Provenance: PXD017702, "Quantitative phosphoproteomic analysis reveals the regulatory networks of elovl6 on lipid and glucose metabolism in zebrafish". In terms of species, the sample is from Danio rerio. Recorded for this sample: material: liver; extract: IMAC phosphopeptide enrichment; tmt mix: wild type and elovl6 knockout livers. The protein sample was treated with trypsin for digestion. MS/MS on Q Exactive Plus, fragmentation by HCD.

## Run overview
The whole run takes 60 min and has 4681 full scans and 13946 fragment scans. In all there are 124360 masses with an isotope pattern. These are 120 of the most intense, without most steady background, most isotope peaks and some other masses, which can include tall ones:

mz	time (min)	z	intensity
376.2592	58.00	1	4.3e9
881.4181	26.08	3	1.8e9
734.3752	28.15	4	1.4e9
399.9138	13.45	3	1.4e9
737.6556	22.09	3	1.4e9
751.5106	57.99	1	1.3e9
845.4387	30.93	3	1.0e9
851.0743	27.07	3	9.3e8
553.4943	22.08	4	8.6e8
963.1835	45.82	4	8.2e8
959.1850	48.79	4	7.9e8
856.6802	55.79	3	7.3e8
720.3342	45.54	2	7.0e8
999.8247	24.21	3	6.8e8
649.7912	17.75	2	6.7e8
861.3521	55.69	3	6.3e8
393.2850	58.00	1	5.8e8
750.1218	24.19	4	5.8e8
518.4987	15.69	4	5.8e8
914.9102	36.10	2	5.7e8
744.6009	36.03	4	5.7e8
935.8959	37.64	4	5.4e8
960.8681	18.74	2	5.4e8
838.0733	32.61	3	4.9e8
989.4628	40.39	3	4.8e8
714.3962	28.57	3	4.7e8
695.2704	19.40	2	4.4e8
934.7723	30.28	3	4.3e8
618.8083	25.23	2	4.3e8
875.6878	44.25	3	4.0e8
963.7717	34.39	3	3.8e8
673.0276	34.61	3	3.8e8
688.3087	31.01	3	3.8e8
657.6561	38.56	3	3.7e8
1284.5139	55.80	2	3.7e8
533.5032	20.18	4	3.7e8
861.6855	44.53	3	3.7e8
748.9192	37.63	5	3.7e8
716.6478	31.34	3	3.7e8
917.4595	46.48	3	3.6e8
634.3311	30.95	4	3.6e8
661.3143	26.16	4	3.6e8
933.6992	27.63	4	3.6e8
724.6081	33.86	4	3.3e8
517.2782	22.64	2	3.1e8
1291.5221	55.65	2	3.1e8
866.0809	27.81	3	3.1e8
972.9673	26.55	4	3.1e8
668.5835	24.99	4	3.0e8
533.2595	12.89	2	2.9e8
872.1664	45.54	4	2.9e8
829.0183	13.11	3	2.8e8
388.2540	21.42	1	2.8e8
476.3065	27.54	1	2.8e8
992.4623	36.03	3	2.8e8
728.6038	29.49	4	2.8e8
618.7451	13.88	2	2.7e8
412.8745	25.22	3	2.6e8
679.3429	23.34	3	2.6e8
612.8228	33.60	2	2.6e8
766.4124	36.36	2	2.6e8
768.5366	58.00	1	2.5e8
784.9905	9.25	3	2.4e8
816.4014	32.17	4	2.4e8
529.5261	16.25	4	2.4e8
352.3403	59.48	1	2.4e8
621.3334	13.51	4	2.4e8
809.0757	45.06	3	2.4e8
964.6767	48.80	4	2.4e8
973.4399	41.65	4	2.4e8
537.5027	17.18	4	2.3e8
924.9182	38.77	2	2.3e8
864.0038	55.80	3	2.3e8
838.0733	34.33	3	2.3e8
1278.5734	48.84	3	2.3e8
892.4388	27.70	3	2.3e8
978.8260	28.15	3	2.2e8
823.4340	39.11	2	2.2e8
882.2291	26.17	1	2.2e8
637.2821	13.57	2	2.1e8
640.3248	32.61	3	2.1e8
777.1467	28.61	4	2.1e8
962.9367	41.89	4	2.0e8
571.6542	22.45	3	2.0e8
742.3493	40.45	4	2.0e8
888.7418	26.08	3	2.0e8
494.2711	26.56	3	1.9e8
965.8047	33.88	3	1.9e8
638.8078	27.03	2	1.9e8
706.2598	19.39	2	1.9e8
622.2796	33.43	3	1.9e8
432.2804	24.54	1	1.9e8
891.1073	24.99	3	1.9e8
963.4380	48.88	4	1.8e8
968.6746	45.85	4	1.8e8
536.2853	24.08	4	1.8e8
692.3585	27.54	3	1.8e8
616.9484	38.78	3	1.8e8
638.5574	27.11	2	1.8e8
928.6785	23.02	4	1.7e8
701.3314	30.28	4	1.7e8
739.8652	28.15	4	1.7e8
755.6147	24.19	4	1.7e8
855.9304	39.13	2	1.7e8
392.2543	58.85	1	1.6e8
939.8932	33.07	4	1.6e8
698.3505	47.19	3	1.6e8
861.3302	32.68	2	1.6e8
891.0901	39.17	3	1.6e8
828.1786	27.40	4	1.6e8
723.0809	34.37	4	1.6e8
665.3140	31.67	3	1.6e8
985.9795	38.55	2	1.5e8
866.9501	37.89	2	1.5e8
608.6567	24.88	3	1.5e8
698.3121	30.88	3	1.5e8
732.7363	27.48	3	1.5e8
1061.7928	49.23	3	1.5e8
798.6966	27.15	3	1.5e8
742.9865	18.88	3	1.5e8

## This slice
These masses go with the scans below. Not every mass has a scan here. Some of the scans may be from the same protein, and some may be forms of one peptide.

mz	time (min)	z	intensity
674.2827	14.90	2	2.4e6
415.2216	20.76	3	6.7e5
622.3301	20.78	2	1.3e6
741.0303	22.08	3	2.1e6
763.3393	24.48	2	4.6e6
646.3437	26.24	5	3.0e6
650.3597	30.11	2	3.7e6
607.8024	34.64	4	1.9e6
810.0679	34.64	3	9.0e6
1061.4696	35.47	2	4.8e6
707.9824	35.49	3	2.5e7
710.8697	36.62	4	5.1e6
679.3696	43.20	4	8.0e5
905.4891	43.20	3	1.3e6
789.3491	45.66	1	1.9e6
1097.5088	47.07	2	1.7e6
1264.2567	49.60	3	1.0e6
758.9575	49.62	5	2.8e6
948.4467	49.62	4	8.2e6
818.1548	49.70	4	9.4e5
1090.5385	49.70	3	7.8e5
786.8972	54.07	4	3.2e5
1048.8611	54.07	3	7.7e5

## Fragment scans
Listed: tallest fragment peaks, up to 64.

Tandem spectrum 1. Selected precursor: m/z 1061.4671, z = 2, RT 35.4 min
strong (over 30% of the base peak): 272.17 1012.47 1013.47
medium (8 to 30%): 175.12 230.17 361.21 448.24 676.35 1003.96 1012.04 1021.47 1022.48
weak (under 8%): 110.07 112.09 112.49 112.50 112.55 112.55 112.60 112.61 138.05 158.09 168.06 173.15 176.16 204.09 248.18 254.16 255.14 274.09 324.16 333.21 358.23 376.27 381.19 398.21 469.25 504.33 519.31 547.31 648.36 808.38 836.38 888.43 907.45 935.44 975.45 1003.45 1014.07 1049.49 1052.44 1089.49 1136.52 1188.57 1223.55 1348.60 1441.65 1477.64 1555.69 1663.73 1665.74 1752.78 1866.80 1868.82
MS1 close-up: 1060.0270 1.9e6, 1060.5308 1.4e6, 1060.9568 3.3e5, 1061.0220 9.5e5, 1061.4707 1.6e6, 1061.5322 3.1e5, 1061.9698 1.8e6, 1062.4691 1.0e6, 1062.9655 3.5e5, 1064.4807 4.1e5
Fragment matches: Imm-R-NH3 112.09, y1-NH3 158.09, y1 175.12, intact tag 230.17, y2-H2O 254.16, y2-NH3 255.14, y2 272.17, a1 333.21, b1 361.21, y4-H3PO4 398.21, b2 448.24, y5-H3PO4 469.25, a3 519.31, b3 547.31, a4 648.36, b4 676.35, a5 808.38, b5 836.38, y9-H3PO4 888.43, a6 907.45, b6 935.44, y10-H3PO4 975.45, precursor-H3PO4(2+) 1012.47, b7 1049.49, y11-H3PO4 1089.49, b8 1136.52, y12-H3PO4 1188.57, b9 1223.55, y13-H3PO4 1348.60, b11 1441.65, y14-H3PO4 1477.64, b12 1555.69, y16-H3PO4 1663.73, b14-H2O 1665.74, b15-H3PO4 1752.78
Sequence: [TMT6plex]-MSVEC[Carbamidomethyl]VNSSFANAGS[Phospho]PR - 0.99
Source protein: Enhancer of mRNA-decapping protein 4 (edc4, Q1LUT1)

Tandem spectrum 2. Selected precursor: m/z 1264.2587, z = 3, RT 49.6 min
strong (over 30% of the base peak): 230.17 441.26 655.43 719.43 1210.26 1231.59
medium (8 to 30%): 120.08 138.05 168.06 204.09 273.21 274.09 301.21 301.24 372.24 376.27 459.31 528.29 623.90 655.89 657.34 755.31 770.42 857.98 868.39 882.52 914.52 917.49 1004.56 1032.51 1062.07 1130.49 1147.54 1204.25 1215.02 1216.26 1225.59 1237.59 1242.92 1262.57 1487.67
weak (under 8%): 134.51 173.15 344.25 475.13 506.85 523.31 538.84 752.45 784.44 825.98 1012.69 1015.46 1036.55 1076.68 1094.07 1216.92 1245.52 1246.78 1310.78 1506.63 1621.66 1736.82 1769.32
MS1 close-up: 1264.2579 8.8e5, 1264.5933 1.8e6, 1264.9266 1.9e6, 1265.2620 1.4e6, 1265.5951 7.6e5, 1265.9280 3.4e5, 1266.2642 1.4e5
Fragment matches: Imm-F 120.08, intact tag 230.17, a1 273.21, b1 301.21, a2 344.25, b2 372.24, y1 376.27, b3-H3PO4 441.26, y2-CH4SO 459.31, int DDDE 475.13, y5-CH4SO(2+) 506.85, y2 523.31, b4-H3PO4 528.29, y5(2+) 538.84, y7-CH4SO(2+) 623.90, y4-CH4SO 655.43, y7(2+) 655.89, b5-H3PO4 657.34, y4 719.43, y9-CH4SO(2+) 752.45, b5 755.31, b6-H3PO4 770.42, y9(2+) 784.44, y10-CH4SO(2+) 825.98, y10(2+) 857.98, b6 868.39, y11-CH4SO(2+) 882.52, y11(2+) 914.52, b7-H3PO4 917.49, y13-CH4SO(2+) 1004.56, y5-CH4SO 1012.69, b7 1015.46, b8-H3PO4 1032.51, y13(2+) 1036.55, y14-CH4SO(2+) 1062.07, y5 1076.68, y14(2+) 1094.07, b8 1130.49, b9-H3PO4 1147.54, precursor-H3PO4(3+) 1231.59, precursor-CH4SO(3+) 1242.92, b9 1245.52, y7-CH4SO 1246.78, b10-H3PO4 1262.57, y7 1310.78, b22-H3PO4(2+) 1487.67, b12-H3PO4 1506.63, b13-H3PO4 1621.66
Sequence: [TMT6plex]-AAS[Phospho]SELFDDDEDDEDLFQESFK[TMT6plex]PVM[Oxidation]K[TMT6plex] - 0.90; or [TMT6plex]-AASS[Phospho]ELFDDDEDDEDLFQESFK[TMT6plex]PVM[Oxidation]K[TMT6plex] - 0.10
The peaks do not settle the modification site.
Source protein: Sorting nexin-1 (snx1a, B3DKJ3)

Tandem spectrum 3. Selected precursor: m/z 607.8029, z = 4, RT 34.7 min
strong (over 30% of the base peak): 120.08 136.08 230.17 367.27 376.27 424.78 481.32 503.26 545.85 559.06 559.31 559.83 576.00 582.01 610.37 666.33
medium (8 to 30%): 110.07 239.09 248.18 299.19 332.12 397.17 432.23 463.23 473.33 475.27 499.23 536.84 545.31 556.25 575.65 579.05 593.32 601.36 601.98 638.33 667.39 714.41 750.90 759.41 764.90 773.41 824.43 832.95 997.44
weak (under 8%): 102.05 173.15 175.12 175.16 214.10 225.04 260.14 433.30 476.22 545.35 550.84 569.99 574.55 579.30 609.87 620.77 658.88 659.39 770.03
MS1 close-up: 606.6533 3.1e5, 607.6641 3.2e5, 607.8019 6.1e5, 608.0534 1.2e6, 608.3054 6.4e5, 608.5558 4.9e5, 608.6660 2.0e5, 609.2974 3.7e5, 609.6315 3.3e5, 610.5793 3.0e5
Fragment matches: Imm-E 102.05, Imm-F 120.08, Imm-Y 136.08, intact tag 230.17, y2(2+) 367.27, y1 376.27, y3(2+) 424.78, b2 432.23, a3 475.27, y4(2+) 481.32, b3 503.26, y5-H2O(2+) 536.84, y5(2+) 545.85, y6-H2O(2+) 601.36, y6(2+) 610.37, a4 638.33, y7-NH3(2+) 658.88, b4 666.33, y7(2+) 667.39, y9-H3PO4(2+) 759.41, y10-H3PO4(2+) 832.95, b7-H3PO4 997.44
Sequence: [TMT6plex]-DSAYFS[Phospho]DNEELDK[TMT6plex]K[TMT6plex] - 0.99
Source protein: Serine/threonine-protein kinase LMTK2 (lmtk2, E7EZL0)

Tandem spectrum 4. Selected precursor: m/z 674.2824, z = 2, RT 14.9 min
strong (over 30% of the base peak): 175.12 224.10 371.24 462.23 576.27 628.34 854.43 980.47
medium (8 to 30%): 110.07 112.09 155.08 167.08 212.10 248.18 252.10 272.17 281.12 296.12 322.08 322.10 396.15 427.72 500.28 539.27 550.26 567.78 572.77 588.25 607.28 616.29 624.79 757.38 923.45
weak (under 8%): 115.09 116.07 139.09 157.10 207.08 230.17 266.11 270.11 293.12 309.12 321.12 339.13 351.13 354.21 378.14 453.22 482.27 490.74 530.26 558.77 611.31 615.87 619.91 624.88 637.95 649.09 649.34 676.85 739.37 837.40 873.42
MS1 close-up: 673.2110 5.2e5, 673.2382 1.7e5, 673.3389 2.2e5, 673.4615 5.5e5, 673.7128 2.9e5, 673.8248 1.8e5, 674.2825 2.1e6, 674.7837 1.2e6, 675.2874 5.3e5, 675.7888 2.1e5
Fragment matches: no ion series assigned
Sequence: unknown

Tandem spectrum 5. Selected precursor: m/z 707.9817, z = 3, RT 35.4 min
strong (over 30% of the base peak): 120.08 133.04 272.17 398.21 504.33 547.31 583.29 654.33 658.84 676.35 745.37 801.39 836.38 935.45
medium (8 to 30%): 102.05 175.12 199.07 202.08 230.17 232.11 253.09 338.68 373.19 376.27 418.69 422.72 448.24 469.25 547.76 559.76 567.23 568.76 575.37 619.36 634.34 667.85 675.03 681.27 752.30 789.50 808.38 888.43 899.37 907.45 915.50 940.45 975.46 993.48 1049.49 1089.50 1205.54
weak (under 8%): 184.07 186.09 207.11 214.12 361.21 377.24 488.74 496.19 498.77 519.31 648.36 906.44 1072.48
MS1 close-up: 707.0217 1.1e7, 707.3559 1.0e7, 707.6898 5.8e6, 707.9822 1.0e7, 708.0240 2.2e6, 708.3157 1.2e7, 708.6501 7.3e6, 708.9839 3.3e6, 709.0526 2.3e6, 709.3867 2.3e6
Same neutral mass as scan 1, at another charge and at about the same time. Shared peaks include that scan's b2, b3, b4, b5, b6, b7, y1 and y2.
Fragment matches: Imm-E 102.05, Imm-F 120.08, Imm-C(cam) 133.04, y1 175.12, int NS-H2O 184.07, int AN 186.09, int NS 202.08, int VN 214.12, intact tag 230.17, y2 272.17, b1 361.21, y4-H3PO4 398.21, b2 448.24, y5-H3PO4 469.25, y4 496.19, a3 519.31, b3 547.31, y5 567.23, y6-H3PO4 583.29, a4 648.36, y7-H3PO4 654.33, b4 676.35, y6 681.27, y7 752.30, y8-H3PO4 801.39, a5 808.38, b5 836.38, y9-H3PO4 888.43, y8 899.37, a6 907.45, b6 935.45, y10-H3PO4 975.46, b7 1049.49, y11-H3PO4 1089.50, b9-H2O 1205.54
Sequence: [TMT6plex]-MSVEC[Carbamidomethyl]VNSSFANAGS[Phospho]PR - 0.99
Source protein: Enhancer of mRNA-decapping protein 4 (edc4, Q1LUT1)

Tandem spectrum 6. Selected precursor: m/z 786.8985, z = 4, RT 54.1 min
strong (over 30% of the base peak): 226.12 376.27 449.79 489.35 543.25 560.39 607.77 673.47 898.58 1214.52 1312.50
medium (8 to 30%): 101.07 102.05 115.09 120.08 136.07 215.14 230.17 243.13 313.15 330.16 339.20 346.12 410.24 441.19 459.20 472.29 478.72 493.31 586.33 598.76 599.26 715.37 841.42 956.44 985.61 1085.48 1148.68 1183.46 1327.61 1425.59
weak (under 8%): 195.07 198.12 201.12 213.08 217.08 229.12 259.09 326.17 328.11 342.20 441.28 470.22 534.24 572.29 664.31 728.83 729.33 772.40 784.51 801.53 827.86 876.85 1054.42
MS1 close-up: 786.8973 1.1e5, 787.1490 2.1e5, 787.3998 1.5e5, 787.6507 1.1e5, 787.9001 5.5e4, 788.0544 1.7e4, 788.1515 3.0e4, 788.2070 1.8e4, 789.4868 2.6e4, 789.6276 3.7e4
Fragment matches: Imm-Q 101.07, Imm-E 102.05, Imm-Y 136.07, int PQ-CO 198.12, int DI-CO 201.12, int EL-CO 215.14, int TD 217.08, int PQ 226.12, int DI 229.12, intact tag 230.17, int EL 243.13, int EE 259.09, int SPQ 313.15, int ETD-H2O 328.11, int TDI 330.16, int PQI 339.20, int DIL 342.20, int ETD 346.12, y1 376.27, int PQIA 410.24, y6-NH3(2+) 441.28, y6(2+) 449.79, int LETD 459.20, b2 472.29, y2 489.35, y7(2+) 493.31, y3 560.39, b3 586.33, y4 673.47, b4 715.37, b5 772.40, y5-NH3 784.51, y5 801.53, b6-H3PO4 841.42, y6 898.58, b7-H3PO4 956.44, y7 985.61, b7 1054.42, b8-H3PO4 1085.48, y8 1148.68, b8 1183.46, b9-H3PO4 1214.52, b9 1312.50, b10-H3PO4 1327.61, b10 1425.59
Sequence: [TMT6plex]-LENEGS[Phospho]DEELETDILYSPQIALK[TMT6plex] - 0.99
Source protein: Protein O-GlcNAcase (oga, A0A2R8RWC3)

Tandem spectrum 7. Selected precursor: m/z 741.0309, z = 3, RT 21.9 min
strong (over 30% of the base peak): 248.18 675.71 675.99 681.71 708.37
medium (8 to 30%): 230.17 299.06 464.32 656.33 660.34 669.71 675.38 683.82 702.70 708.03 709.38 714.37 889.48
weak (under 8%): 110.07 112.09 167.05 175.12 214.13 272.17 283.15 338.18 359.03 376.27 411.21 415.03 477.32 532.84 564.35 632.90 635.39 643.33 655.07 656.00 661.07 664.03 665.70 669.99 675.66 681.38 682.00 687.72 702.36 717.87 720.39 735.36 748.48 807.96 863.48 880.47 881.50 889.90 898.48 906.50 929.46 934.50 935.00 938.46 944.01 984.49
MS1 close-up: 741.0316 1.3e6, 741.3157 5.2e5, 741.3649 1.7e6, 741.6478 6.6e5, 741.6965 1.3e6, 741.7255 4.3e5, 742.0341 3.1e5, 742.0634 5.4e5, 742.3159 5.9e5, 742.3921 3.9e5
Fragment matches: Imm-H 110.07, Imm-R-NH3 112.09, intact tag 230.17, y1 376.27, y2 477.32, y3 564.35, y4 635.39, precursor-H3PO4(3+) 708.37, precursor-NH3(3+) 735.36, y5 748.48, y14(2+) 889.90
Sequence: [TMT6plex]-RGSQHS[Phospho]GS[Phospho]SLSLASTK[TMT6plex] - 0.10; or [TMT6plex]-RGSQHSGS[Phospho]S[Phospho]LSLASTK[TMT6plex] - 0.10; or [TMT6plex]-RGSQHS[Phospho]GSS[Phospho]LSLASTK[TMT6plex] - 0.10; or [TMT6plex]-RGSQHSGSS[Phospho]LS[Phospho]LASTK[TMT6plex] - 0.05; or anything else - 0.65
The peaks do not settle the modification site.
Source protein: Serine/threonine-protein kinase DCLK1b (dclk1b, B1WB53), if the peptide is right

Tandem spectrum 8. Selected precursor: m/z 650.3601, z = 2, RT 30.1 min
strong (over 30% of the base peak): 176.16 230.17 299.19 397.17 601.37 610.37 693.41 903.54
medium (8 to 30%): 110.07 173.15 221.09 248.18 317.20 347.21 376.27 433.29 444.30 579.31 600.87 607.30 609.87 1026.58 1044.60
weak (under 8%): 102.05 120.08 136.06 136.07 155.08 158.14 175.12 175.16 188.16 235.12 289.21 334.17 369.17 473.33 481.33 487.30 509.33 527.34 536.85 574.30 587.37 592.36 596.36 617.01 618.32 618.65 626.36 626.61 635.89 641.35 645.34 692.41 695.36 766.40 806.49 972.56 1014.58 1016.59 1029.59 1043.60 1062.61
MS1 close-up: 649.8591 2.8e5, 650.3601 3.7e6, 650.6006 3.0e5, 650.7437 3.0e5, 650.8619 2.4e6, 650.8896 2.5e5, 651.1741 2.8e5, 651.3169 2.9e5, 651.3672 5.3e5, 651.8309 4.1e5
Fragment matches: Imm-Y 136.07, int YG 221.09, intact tag 230.17, y4(2+) 347.21, a1 369.17, y1 376.27, b1 397.17, y2 433.29, b3-H3PO4 509.33, a3 579.31, y3 596.36, precursor-H3PO4(2+) 601.37, b3 607.30, precursor-H2O(2+) 641.35, y4 693.41, y5 806.49, y6 903.54
Sequence: [TMT6plex]-S[Phospho]PIPYGK[TMT6plex] - 0.99
Source protein: Kynurenine 3-monooxygenase (kmo, Q1RLY6)

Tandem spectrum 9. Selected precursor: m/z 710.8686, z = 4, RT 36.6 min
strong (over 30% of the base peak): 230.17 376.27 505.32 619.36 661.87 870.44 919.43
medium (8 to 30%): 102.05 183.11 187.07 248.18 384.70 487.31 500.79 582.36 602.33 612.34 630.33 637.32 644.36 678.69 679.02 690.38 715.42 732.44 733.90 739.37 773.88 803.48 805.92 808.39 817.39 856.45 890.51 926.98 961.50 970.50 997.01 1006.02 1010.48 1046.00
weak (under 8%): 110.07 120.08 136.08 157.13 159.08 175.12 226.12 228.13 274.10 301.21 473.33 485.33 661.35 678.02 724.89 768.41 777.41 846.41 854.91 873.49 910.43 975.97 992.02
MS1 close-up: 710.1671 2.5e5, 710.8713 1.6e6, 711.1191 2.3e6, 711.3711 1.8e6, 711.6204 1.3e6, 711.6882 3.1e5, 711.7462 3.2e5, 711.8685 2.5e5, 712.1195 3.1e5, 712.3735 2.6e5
Fragment matches: Imm-E 102.05, int GT 159.08, int GE 187.07, int LN 228.13, intact tag 230.17, int SGE 274.10, b1 301.21, y1 376.27, b3 485.33, y2-H2O 487.31, b9(2+) 500.79, y2 505.32, y3-NH3 602.33, b12-H3PO4(2+) 612.34, y3 619.36, b13-H3PO4(2+) 661.87, b14-H3PO4(2+) 690.38, y4-NH3 715.42, y4 732.44, b15-H3PO4(2+) 733.90, b14(2+) 739.37, b15-H2O(2+) 773.88, b16-H3PO4(2+) 777.41, y5 803.48, b17-H3PO4(2+) 805.92, b16-H2O(2+) 817.39, b17-NH3(2+) 846.41, b17(2+) 854.91, b18-H3PO4(2+) 870.44, y6-NH3 873.49, y6 890.51, b18-H2O(2+) 910.43, b18(2+) 919.43, b19-H3PO4(2+) 926.98, b20-H3PO4(2+) 970.50, b19(2+) 975.97, b21-H3PO4(2+) 1006.02, b20-H2O(2+) 1010.48, b21-H2O(2+) 1046.00
Sequence: [TMT6plex]-AALGTGSGRPGS[Phospho]VGSSGELSALNEK[TMT6plex] - 0.80; or [TMT6plex]-AALGT[Phospho]GSGRPGSVGSSGELSALNEK[TMT6plex] - 0.10; or [TMT6plex]-AALGTGS[Phospho]GRPGSVGSSGELSALNEK[TMT6plex] - 0.05
The peaks do not settle the modification site.
Source protein: Rho GTPase-activating protein 39 isoform X1 (arhgap46b, A0AC58IN57)

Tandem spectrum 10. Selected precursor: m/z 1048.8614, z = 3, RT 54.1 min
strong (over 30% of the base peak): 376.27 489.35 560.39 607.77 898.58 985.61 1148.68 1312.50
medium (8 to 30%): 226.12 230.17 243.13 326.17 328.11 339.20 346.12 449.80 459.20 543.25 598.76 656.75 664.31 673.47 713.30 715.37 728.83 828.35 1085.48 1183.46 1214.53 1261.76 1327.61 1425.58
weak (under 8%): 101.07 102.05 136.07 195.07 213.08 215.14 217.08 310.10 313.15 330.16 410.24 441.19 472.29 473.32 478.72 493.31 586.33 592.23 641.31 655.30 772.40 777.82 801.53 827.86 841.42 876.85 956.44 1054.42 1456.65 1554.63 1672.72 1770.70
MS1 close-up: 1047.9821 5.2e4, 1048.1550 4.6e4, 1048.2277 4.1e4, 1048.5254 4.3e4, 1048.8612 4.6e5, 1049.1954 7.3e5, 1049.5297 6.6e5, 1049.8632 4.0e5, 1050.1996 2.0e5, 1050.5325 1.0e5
Same neutral mass as scan 6, in a different charge state and at about the same time. Recurring here: that scan's y3, y4, y5, y6, y6(2+), y7, y7(2+) and y8.
Fragment matches: Imm-Q 101.07, Imm-E 102.05, Imm-Y 136.07, int EL-CO 215.14, int TD 217.08, int PQ 226.12, intact tag 230.17, int EL 243.13, int SPQ 313.15, int ETD-H2O 328.11, int TDI 330.16, int PQI 339.20, int ETD 346.12, y1 376.27, int PQIA 410.24, y6(2+) 449.80, int LETD 459.20, b2 472.29, y2 489.35, y7(2+) 493.31, y3 560.39, b3 586.33, y4 673.47, b4 715.37, b5 772.40, y5 801.53, b6-H3PO4 841.42, y6 898.58, b7-H3PO4 956.44, y7 985.61, b7 1054.42, b8-H3PO4 1085.48, y8 1148.68, b8 1183.46, b9-H3PO4 1214.53, y9 1261.76, b9 1312.50, b10-H3PO4 1327.61, b10 1425.58, b11-H3PO4 1456.65, b11 1554.63, b13-H3PO4 1672.72, b13 1770.70
Sequence: [TMT6plex]-LENEGS[Phospho]DEELETDILYSPQIALK[TMT6plex] - 0.99
Source protein: Protein O-GlcNAcase (oga, A0A2R8RWC3)

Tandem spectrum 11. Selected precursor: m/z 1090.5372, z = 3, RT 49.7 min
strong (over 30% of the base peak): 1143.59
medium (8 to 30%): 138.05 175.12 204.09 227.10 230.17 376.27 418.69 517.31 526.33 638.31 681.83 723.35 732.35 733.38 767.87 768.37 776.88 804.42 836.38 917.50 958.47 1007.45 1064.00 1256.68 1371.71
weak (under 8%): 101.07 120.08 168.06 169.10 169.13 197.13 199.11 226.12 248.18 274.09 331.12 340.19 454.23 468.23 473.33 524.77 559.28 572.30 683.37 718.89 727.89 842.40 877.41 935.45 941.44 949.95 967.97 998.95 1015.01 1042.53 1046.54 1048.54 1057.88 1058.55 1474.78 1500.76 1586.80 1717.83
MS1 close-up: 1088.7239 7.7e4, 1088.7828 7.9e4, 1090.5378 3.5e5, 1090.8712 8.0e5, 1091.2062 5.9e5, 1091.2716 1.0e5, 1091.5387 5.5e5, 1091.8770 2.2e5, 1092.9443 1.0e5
Fragment matches: Imm-Q 101.07, y1 175.12, int PE-CO 199.11, int PE 227.10, intact tag 230.17, int SQD 331.12, int IPE 340.19, b5(2+) 418.69, int QDIP 454.23, b6(2+) 468.23, y4 517.31, b7(2+) 524.77, b3-H3PO4 526.33, b8-H2O(2+) 559.28, y10(2+) 572.30, b10-H2O(2+) 638.31, b11-H2O(2+) 681.83, b13-H3PO4(2+) 727.89, b12-H2O(2+) 732.35, y6 733.38, b13-H2O(2+) 767.87, b13-H2O(2+)+i 768.37, b13(2+) 776.88, y7 804.42, b5 836.38, b14(2+) 842.40, b15-NH3(2+) 877.41, y8 917.50, b6 935.45, b16-NH3(2+) 941.44, b17-H3PO4(2+) 958.47, b17-NH3(2+) 998.95, b17(2+) 1007.45, b18-H3PO4(2+) 1015.01, y9 1046.54, b7 1048.54, precursor-H3PO4(3+) 1057.88, b18(2+) 1064.00, y10 1143.59, y11 1256.68, y12 1371.71, y14 1586.80, y15 1717.83
Sequence: [TMT6plex]-ARS[Phospho]PDVISSASTAMSQDIPEIASETLQR - 0.99
Source protein: Enhancer of mRNA-decapping protein 4 (edc4, Q1LUT1)

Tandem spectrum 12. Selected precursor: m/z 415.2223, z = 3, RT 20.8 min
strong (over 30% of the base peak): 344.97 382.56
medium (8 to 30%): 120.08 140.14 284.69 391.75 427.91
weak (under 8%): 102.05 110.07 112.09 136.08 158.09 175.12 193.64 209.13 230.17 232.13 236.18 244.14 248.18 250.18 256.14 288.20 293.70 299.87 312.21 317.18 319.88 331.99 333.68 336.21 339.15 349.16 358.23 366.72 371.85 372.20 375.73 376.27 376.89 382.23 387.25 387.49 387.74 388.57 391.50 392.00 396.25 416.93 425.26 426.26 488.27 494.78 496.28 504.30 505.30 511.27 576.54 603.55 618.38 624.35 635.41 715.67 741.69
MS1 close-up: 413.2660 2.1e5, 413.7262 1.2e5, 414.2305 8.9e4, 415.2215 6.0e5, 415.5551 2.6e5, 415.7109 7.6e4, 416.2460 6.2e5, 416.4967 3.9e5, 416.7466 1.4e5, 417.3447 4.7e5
Fragment matches: Imm-R-NH3 112.09, Imm-F 120.08, y1-NH3 158.09, y1 175.12, intact tag 230.17, y2-H3PO4 244.14, b1 358.23, y3-H3PO4 372.20, precursor-H3PO4(3+) 382.56, b4(2+) 387.74, b2-NH3 488.27, b2 505.30, b3 618.38
Sequence: [TMT6plex]-QFLRQS[Phospho]R - 0.85; or anything else - 0.15
Source protein: Kynurenine 3-monooxygenase (kmo, Q1RLY6)

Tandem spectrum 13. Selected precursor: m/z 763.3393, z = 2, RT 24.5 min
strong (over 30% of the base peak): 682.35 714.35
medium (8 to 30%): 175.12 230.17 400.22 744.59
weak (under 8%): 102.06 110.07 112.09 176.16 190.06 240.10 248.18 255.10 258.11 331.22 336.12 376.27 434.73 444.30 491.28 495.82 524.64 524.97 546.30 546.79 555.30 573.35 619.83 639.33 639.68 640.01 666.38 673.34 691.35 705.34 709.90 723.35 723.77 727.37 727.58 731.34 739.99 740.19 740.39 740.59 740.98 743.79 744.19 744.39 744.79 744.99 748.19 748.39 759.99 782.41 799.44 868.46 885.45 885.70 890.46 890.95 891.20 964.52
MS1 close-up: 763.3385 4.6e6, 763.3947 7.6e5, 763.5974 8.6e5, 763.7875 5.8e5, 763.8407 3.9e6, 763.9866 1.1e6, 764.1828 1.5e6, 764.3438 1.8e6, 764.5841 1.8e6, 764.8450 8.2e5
Fragment matches: y1 175.12, b1 190.06, b2-CH4SO 255.10, y2 331.22, y6(2+) 400.22, y7-H3PO4(2+) 434.73, y3 444.30, y8-H3PO4(2+) 491.28, y9-H3PO4(2+) 555.30, y4 573.35, y10-H3PO4(2+) 619.83, precursor-H3PO4(2+) 714.35, precursor-CH4SO(2+) 731.34, y6-NH3 782.41, y6 799.44, y7-H3PO4 868.46
Sequence: [Acetyl]-M[Oxidation]EQLS[Phospho]PEEIRR - 0.99
Source protein: Ubiquitin conjugation factor E4 B (ube4b, A0A8M9PKI9)

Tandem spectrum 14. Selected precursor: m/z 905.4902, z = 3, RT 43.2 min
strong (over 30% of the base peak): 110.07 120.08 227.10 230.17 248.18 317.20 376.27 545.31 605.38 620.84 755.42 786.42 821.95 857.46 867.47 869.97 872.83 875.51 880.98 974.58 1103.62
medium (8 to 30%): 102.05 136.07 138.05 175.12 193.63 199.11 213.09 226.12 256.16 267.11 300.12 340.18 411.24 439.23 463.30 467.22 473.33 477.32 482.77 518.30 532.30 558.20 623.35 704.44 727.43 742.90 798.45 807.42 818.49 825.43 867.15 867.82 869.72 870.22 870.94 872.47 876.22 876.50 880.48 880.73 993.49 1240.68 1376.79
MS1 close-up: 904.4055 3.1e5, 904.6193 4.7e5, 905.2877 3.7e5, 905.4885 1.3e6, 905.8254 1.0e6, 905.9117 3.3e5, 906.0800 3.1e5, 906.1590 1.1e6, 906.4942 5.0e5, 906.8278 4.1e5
Fragment matches: Imm-E 102.05, Imm-H 110.07, int EP-CO 199.11, int EP 227.10, intact tag 230.17, int HE 267.11, b1 317.20, y1 376.27, int SIHE 467.22, y2 477.32, b3 545.31, y4 605.38, y10(2+) 620.84, y5 704.44, b6 798.45, y6 818.49, b14-H3PO4(2+) 821.95, b7-H3PO4 867.47, b14(2+) 870.94, precursor-H3PO4(3+) 872.83, y7 875.51, y8 974.58, y9 1103.62, y10 1240.68, b12-H3PO4 1376.79
Sequence: [TMT6plex]-SVEPGVS[Phospho]PVISIHEVGNVGATK[TMT6plex] - 0.99
Source protein: Phosphorylase b kinase regulatory subunit alpha, skeletal muscle isoform isoform X1 (phka1a, A0AC58G131)

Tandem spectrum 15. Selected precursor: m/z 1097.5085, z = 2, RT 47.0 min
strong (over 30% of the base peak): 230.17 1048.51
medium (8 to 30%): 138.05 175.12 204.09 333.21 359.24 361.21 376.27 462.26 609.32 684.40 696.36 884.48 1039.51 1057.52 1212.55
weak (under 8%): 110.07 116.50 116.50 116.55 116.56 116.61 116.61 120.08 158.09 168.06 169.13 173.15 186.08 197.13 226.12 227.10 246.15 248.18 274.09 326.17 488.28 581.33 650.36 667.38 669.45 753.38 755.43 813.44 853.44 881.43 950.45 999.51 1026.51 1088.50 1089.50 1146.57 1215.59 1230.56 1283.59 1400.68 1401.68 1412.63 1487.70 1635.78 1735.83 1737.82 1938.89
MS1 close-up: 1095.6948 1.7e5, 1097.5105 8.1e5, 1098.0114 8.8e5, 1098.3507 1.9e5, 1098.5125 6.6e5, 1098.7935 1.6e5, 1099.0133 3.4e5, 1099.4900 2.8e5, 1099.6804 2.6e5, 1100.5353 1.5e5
Fragment matches: Imm-F 120.08, y1-NH3 158.09, int PV-CO 169.13, y1 175.12, int PV 197.13, int EP 227.10, intact tag 230.17, y2 246.15, int EPV 326.17, a1 333.21, y3 359.24, b1 361.21, b2 462.26, y4 488.28, a3 581.33, b3 609.32, y6-NH3 667.38, y6 684.40, b4 696.36, b5 753.38, y7 813.44, a6 853.44, b6 881.43, y8 884.48, b7-H3PO4 950.45, y9 999.51, precursor-H3PO4(2+) 1048.51, precursor-H2O(2+) 1088.50, y10 1146.57, b9-H3PO4 1212.55, y11-H3PO4 1215.59, b10-H3PO4 1283.59, y13-H3PO4 1400.68, y13-H3PO4+i 1401.68, b11-H3PO4 1412.63, y14-H3PO4 1487.70, y16-H3PO4 1735.83
Sequence: [TMT6plex]-MTFSGQS[Phospho]FDAEPVELAR - 0.99
Source protein: a variant or close relative of Phosphorylase b kinase regulatory subunit alpha, skeletal muscle isoform isoform X1 (phka1a, A0AC58G131)

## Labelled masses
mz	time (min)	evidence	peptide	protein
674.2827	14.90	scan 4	unknown	-
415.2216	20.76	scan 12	[TMT6plex]-QFLRQS[Phospho]R	kmo
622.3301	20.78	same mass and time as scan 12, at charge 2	[TMT6plex]-QFLRQS[Phospho]R	kmo
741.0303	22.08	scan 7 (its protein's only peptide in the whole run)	[TMT6plex]-RGSQHS[Phospho]GS[Phospho]SLSLASTK[TMT6plex] (only a guess)	dclk1b, if the peptide is right (rests on one peptide)
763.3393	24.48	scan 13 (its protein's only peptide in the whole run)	[Acetyl]-M[Oxidation]EQLS[Phospho]PEEIRR	ube4b (rests on one peptide)
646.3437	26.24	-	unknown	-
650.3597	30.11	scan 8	[TMT6plex]-S[Phospho]PIPYGK[TMT6plex]	kmo
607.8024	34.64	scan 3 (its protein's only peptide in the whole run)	[TMT6plex]-DSAYFS[Phospho]DNEELDK[TMT6plex]K[TMT6plex]	lmtk2 (rests on one peptide)
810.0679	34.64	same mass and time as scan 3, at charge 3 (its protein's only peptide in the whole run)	[TMT6plex]-DSAYFS[Phospho]DNEELDK[TMT6plex]K[TMT6plex]	lmtk2 (rests on one peptide)
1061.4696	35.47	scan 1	[TMT6plex]-MSVEC[Carbamidomethyl]VNSSFANAGS[Phospho]PR	edc4
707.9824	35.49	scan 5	[TMT6plex]-MSVEC[Carbamidomethyl]VNSSFANAGS[Phospho]PR	edc4
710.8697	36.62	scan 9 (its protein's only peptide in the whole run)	[TMT6plex]-AALGTGSGRPGS[Phospho]VGSSGELSALNEK[TMT6plex] (site uncertain)	arhgap46b (rests on one peptide)
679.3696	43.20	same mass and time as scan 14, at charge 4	[TMT6plex]-SVEPGVS[Phospho]PVISIHEVGNVGATK[TMT6plex]	phka1a
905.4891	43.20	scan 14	[TMT6plex]-SVEPGVS[Phospho]PVISIHEVGNVGATK[TMT6plex]	phka1a
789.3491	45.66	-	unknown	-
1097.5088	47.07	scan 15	[TMT6plex]-MTFSGQS[Phospho]FDAEPVELAR	a variant or close relative of phka1a
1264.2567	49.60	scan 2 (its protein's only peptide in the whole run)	[TMT6plex]-AAS[Phospho]SELFDDDEDDEDLFQESFK[TMT6plex]PVM[Oxidation]K[TMT6plex] (site uncertain)	snx1a (rests on one peptide)
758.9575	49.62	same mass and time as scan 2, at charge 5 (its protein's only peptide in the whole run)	[TMT6plex]-AAS[Phospho]SELFDDDEDDEDLFQESFK[TMT6plex]PVM[Oxidation]K[TMT6plex] (site uncertain)	snx1a (rests on one peptide)
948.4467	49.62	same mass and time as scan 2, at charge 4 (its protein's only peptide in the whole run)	[TMT6plex]-AAS[Phospho]SELFDDDEDDEDLFQESFK[TMT6plex]PVM[Oxidation]K[TMT6plex] (site uncertain)	snx1a (rests on one peptide)
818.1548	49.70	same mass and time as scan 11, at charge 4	[TMT6plex]-ARS[Phospho]PDVISSASTAMSQDIPEIASETLQR	edc4
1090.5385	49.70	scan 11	[TMT6plex]-ARS[Phospho]PDVISSASTAMSQDIPEIASETLQR	edc4
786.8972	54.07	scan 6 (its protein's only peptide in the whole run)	[TMT6plex]-LENEGS[Phospho]DEELETDILYSPQIALK[TMT6plex]	oga (rests on one peptide)
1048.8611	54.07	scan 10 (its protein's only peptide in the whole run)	[TMT6plex]-LENEGS[Phospho]DEELETDILYSPQIALK[TMT6plex]	oga (rests on one peptide)

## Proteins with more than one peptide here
- Scans 1, 5 and 11: 2 peptides of Enhancer of mRNA-decapping protein 4 (edc4, Q1LUT1). These scans cover residues 639-655 and 697-724 of its 1384 residues.
- Scans 8 and 12: 2 peptides of Kynurenine 3-monooxygenase (kmo, Q1RLY6). These scans cover residues 103-109 and 184-190 of its 474 residues.
- Scans 14 and 15: 2 peptides of Phosphorylase b kinase regulatory subunit alpha, skeletal muscle isoform isoform X1 (phka1a, A0AC58G131) or of its close relatives.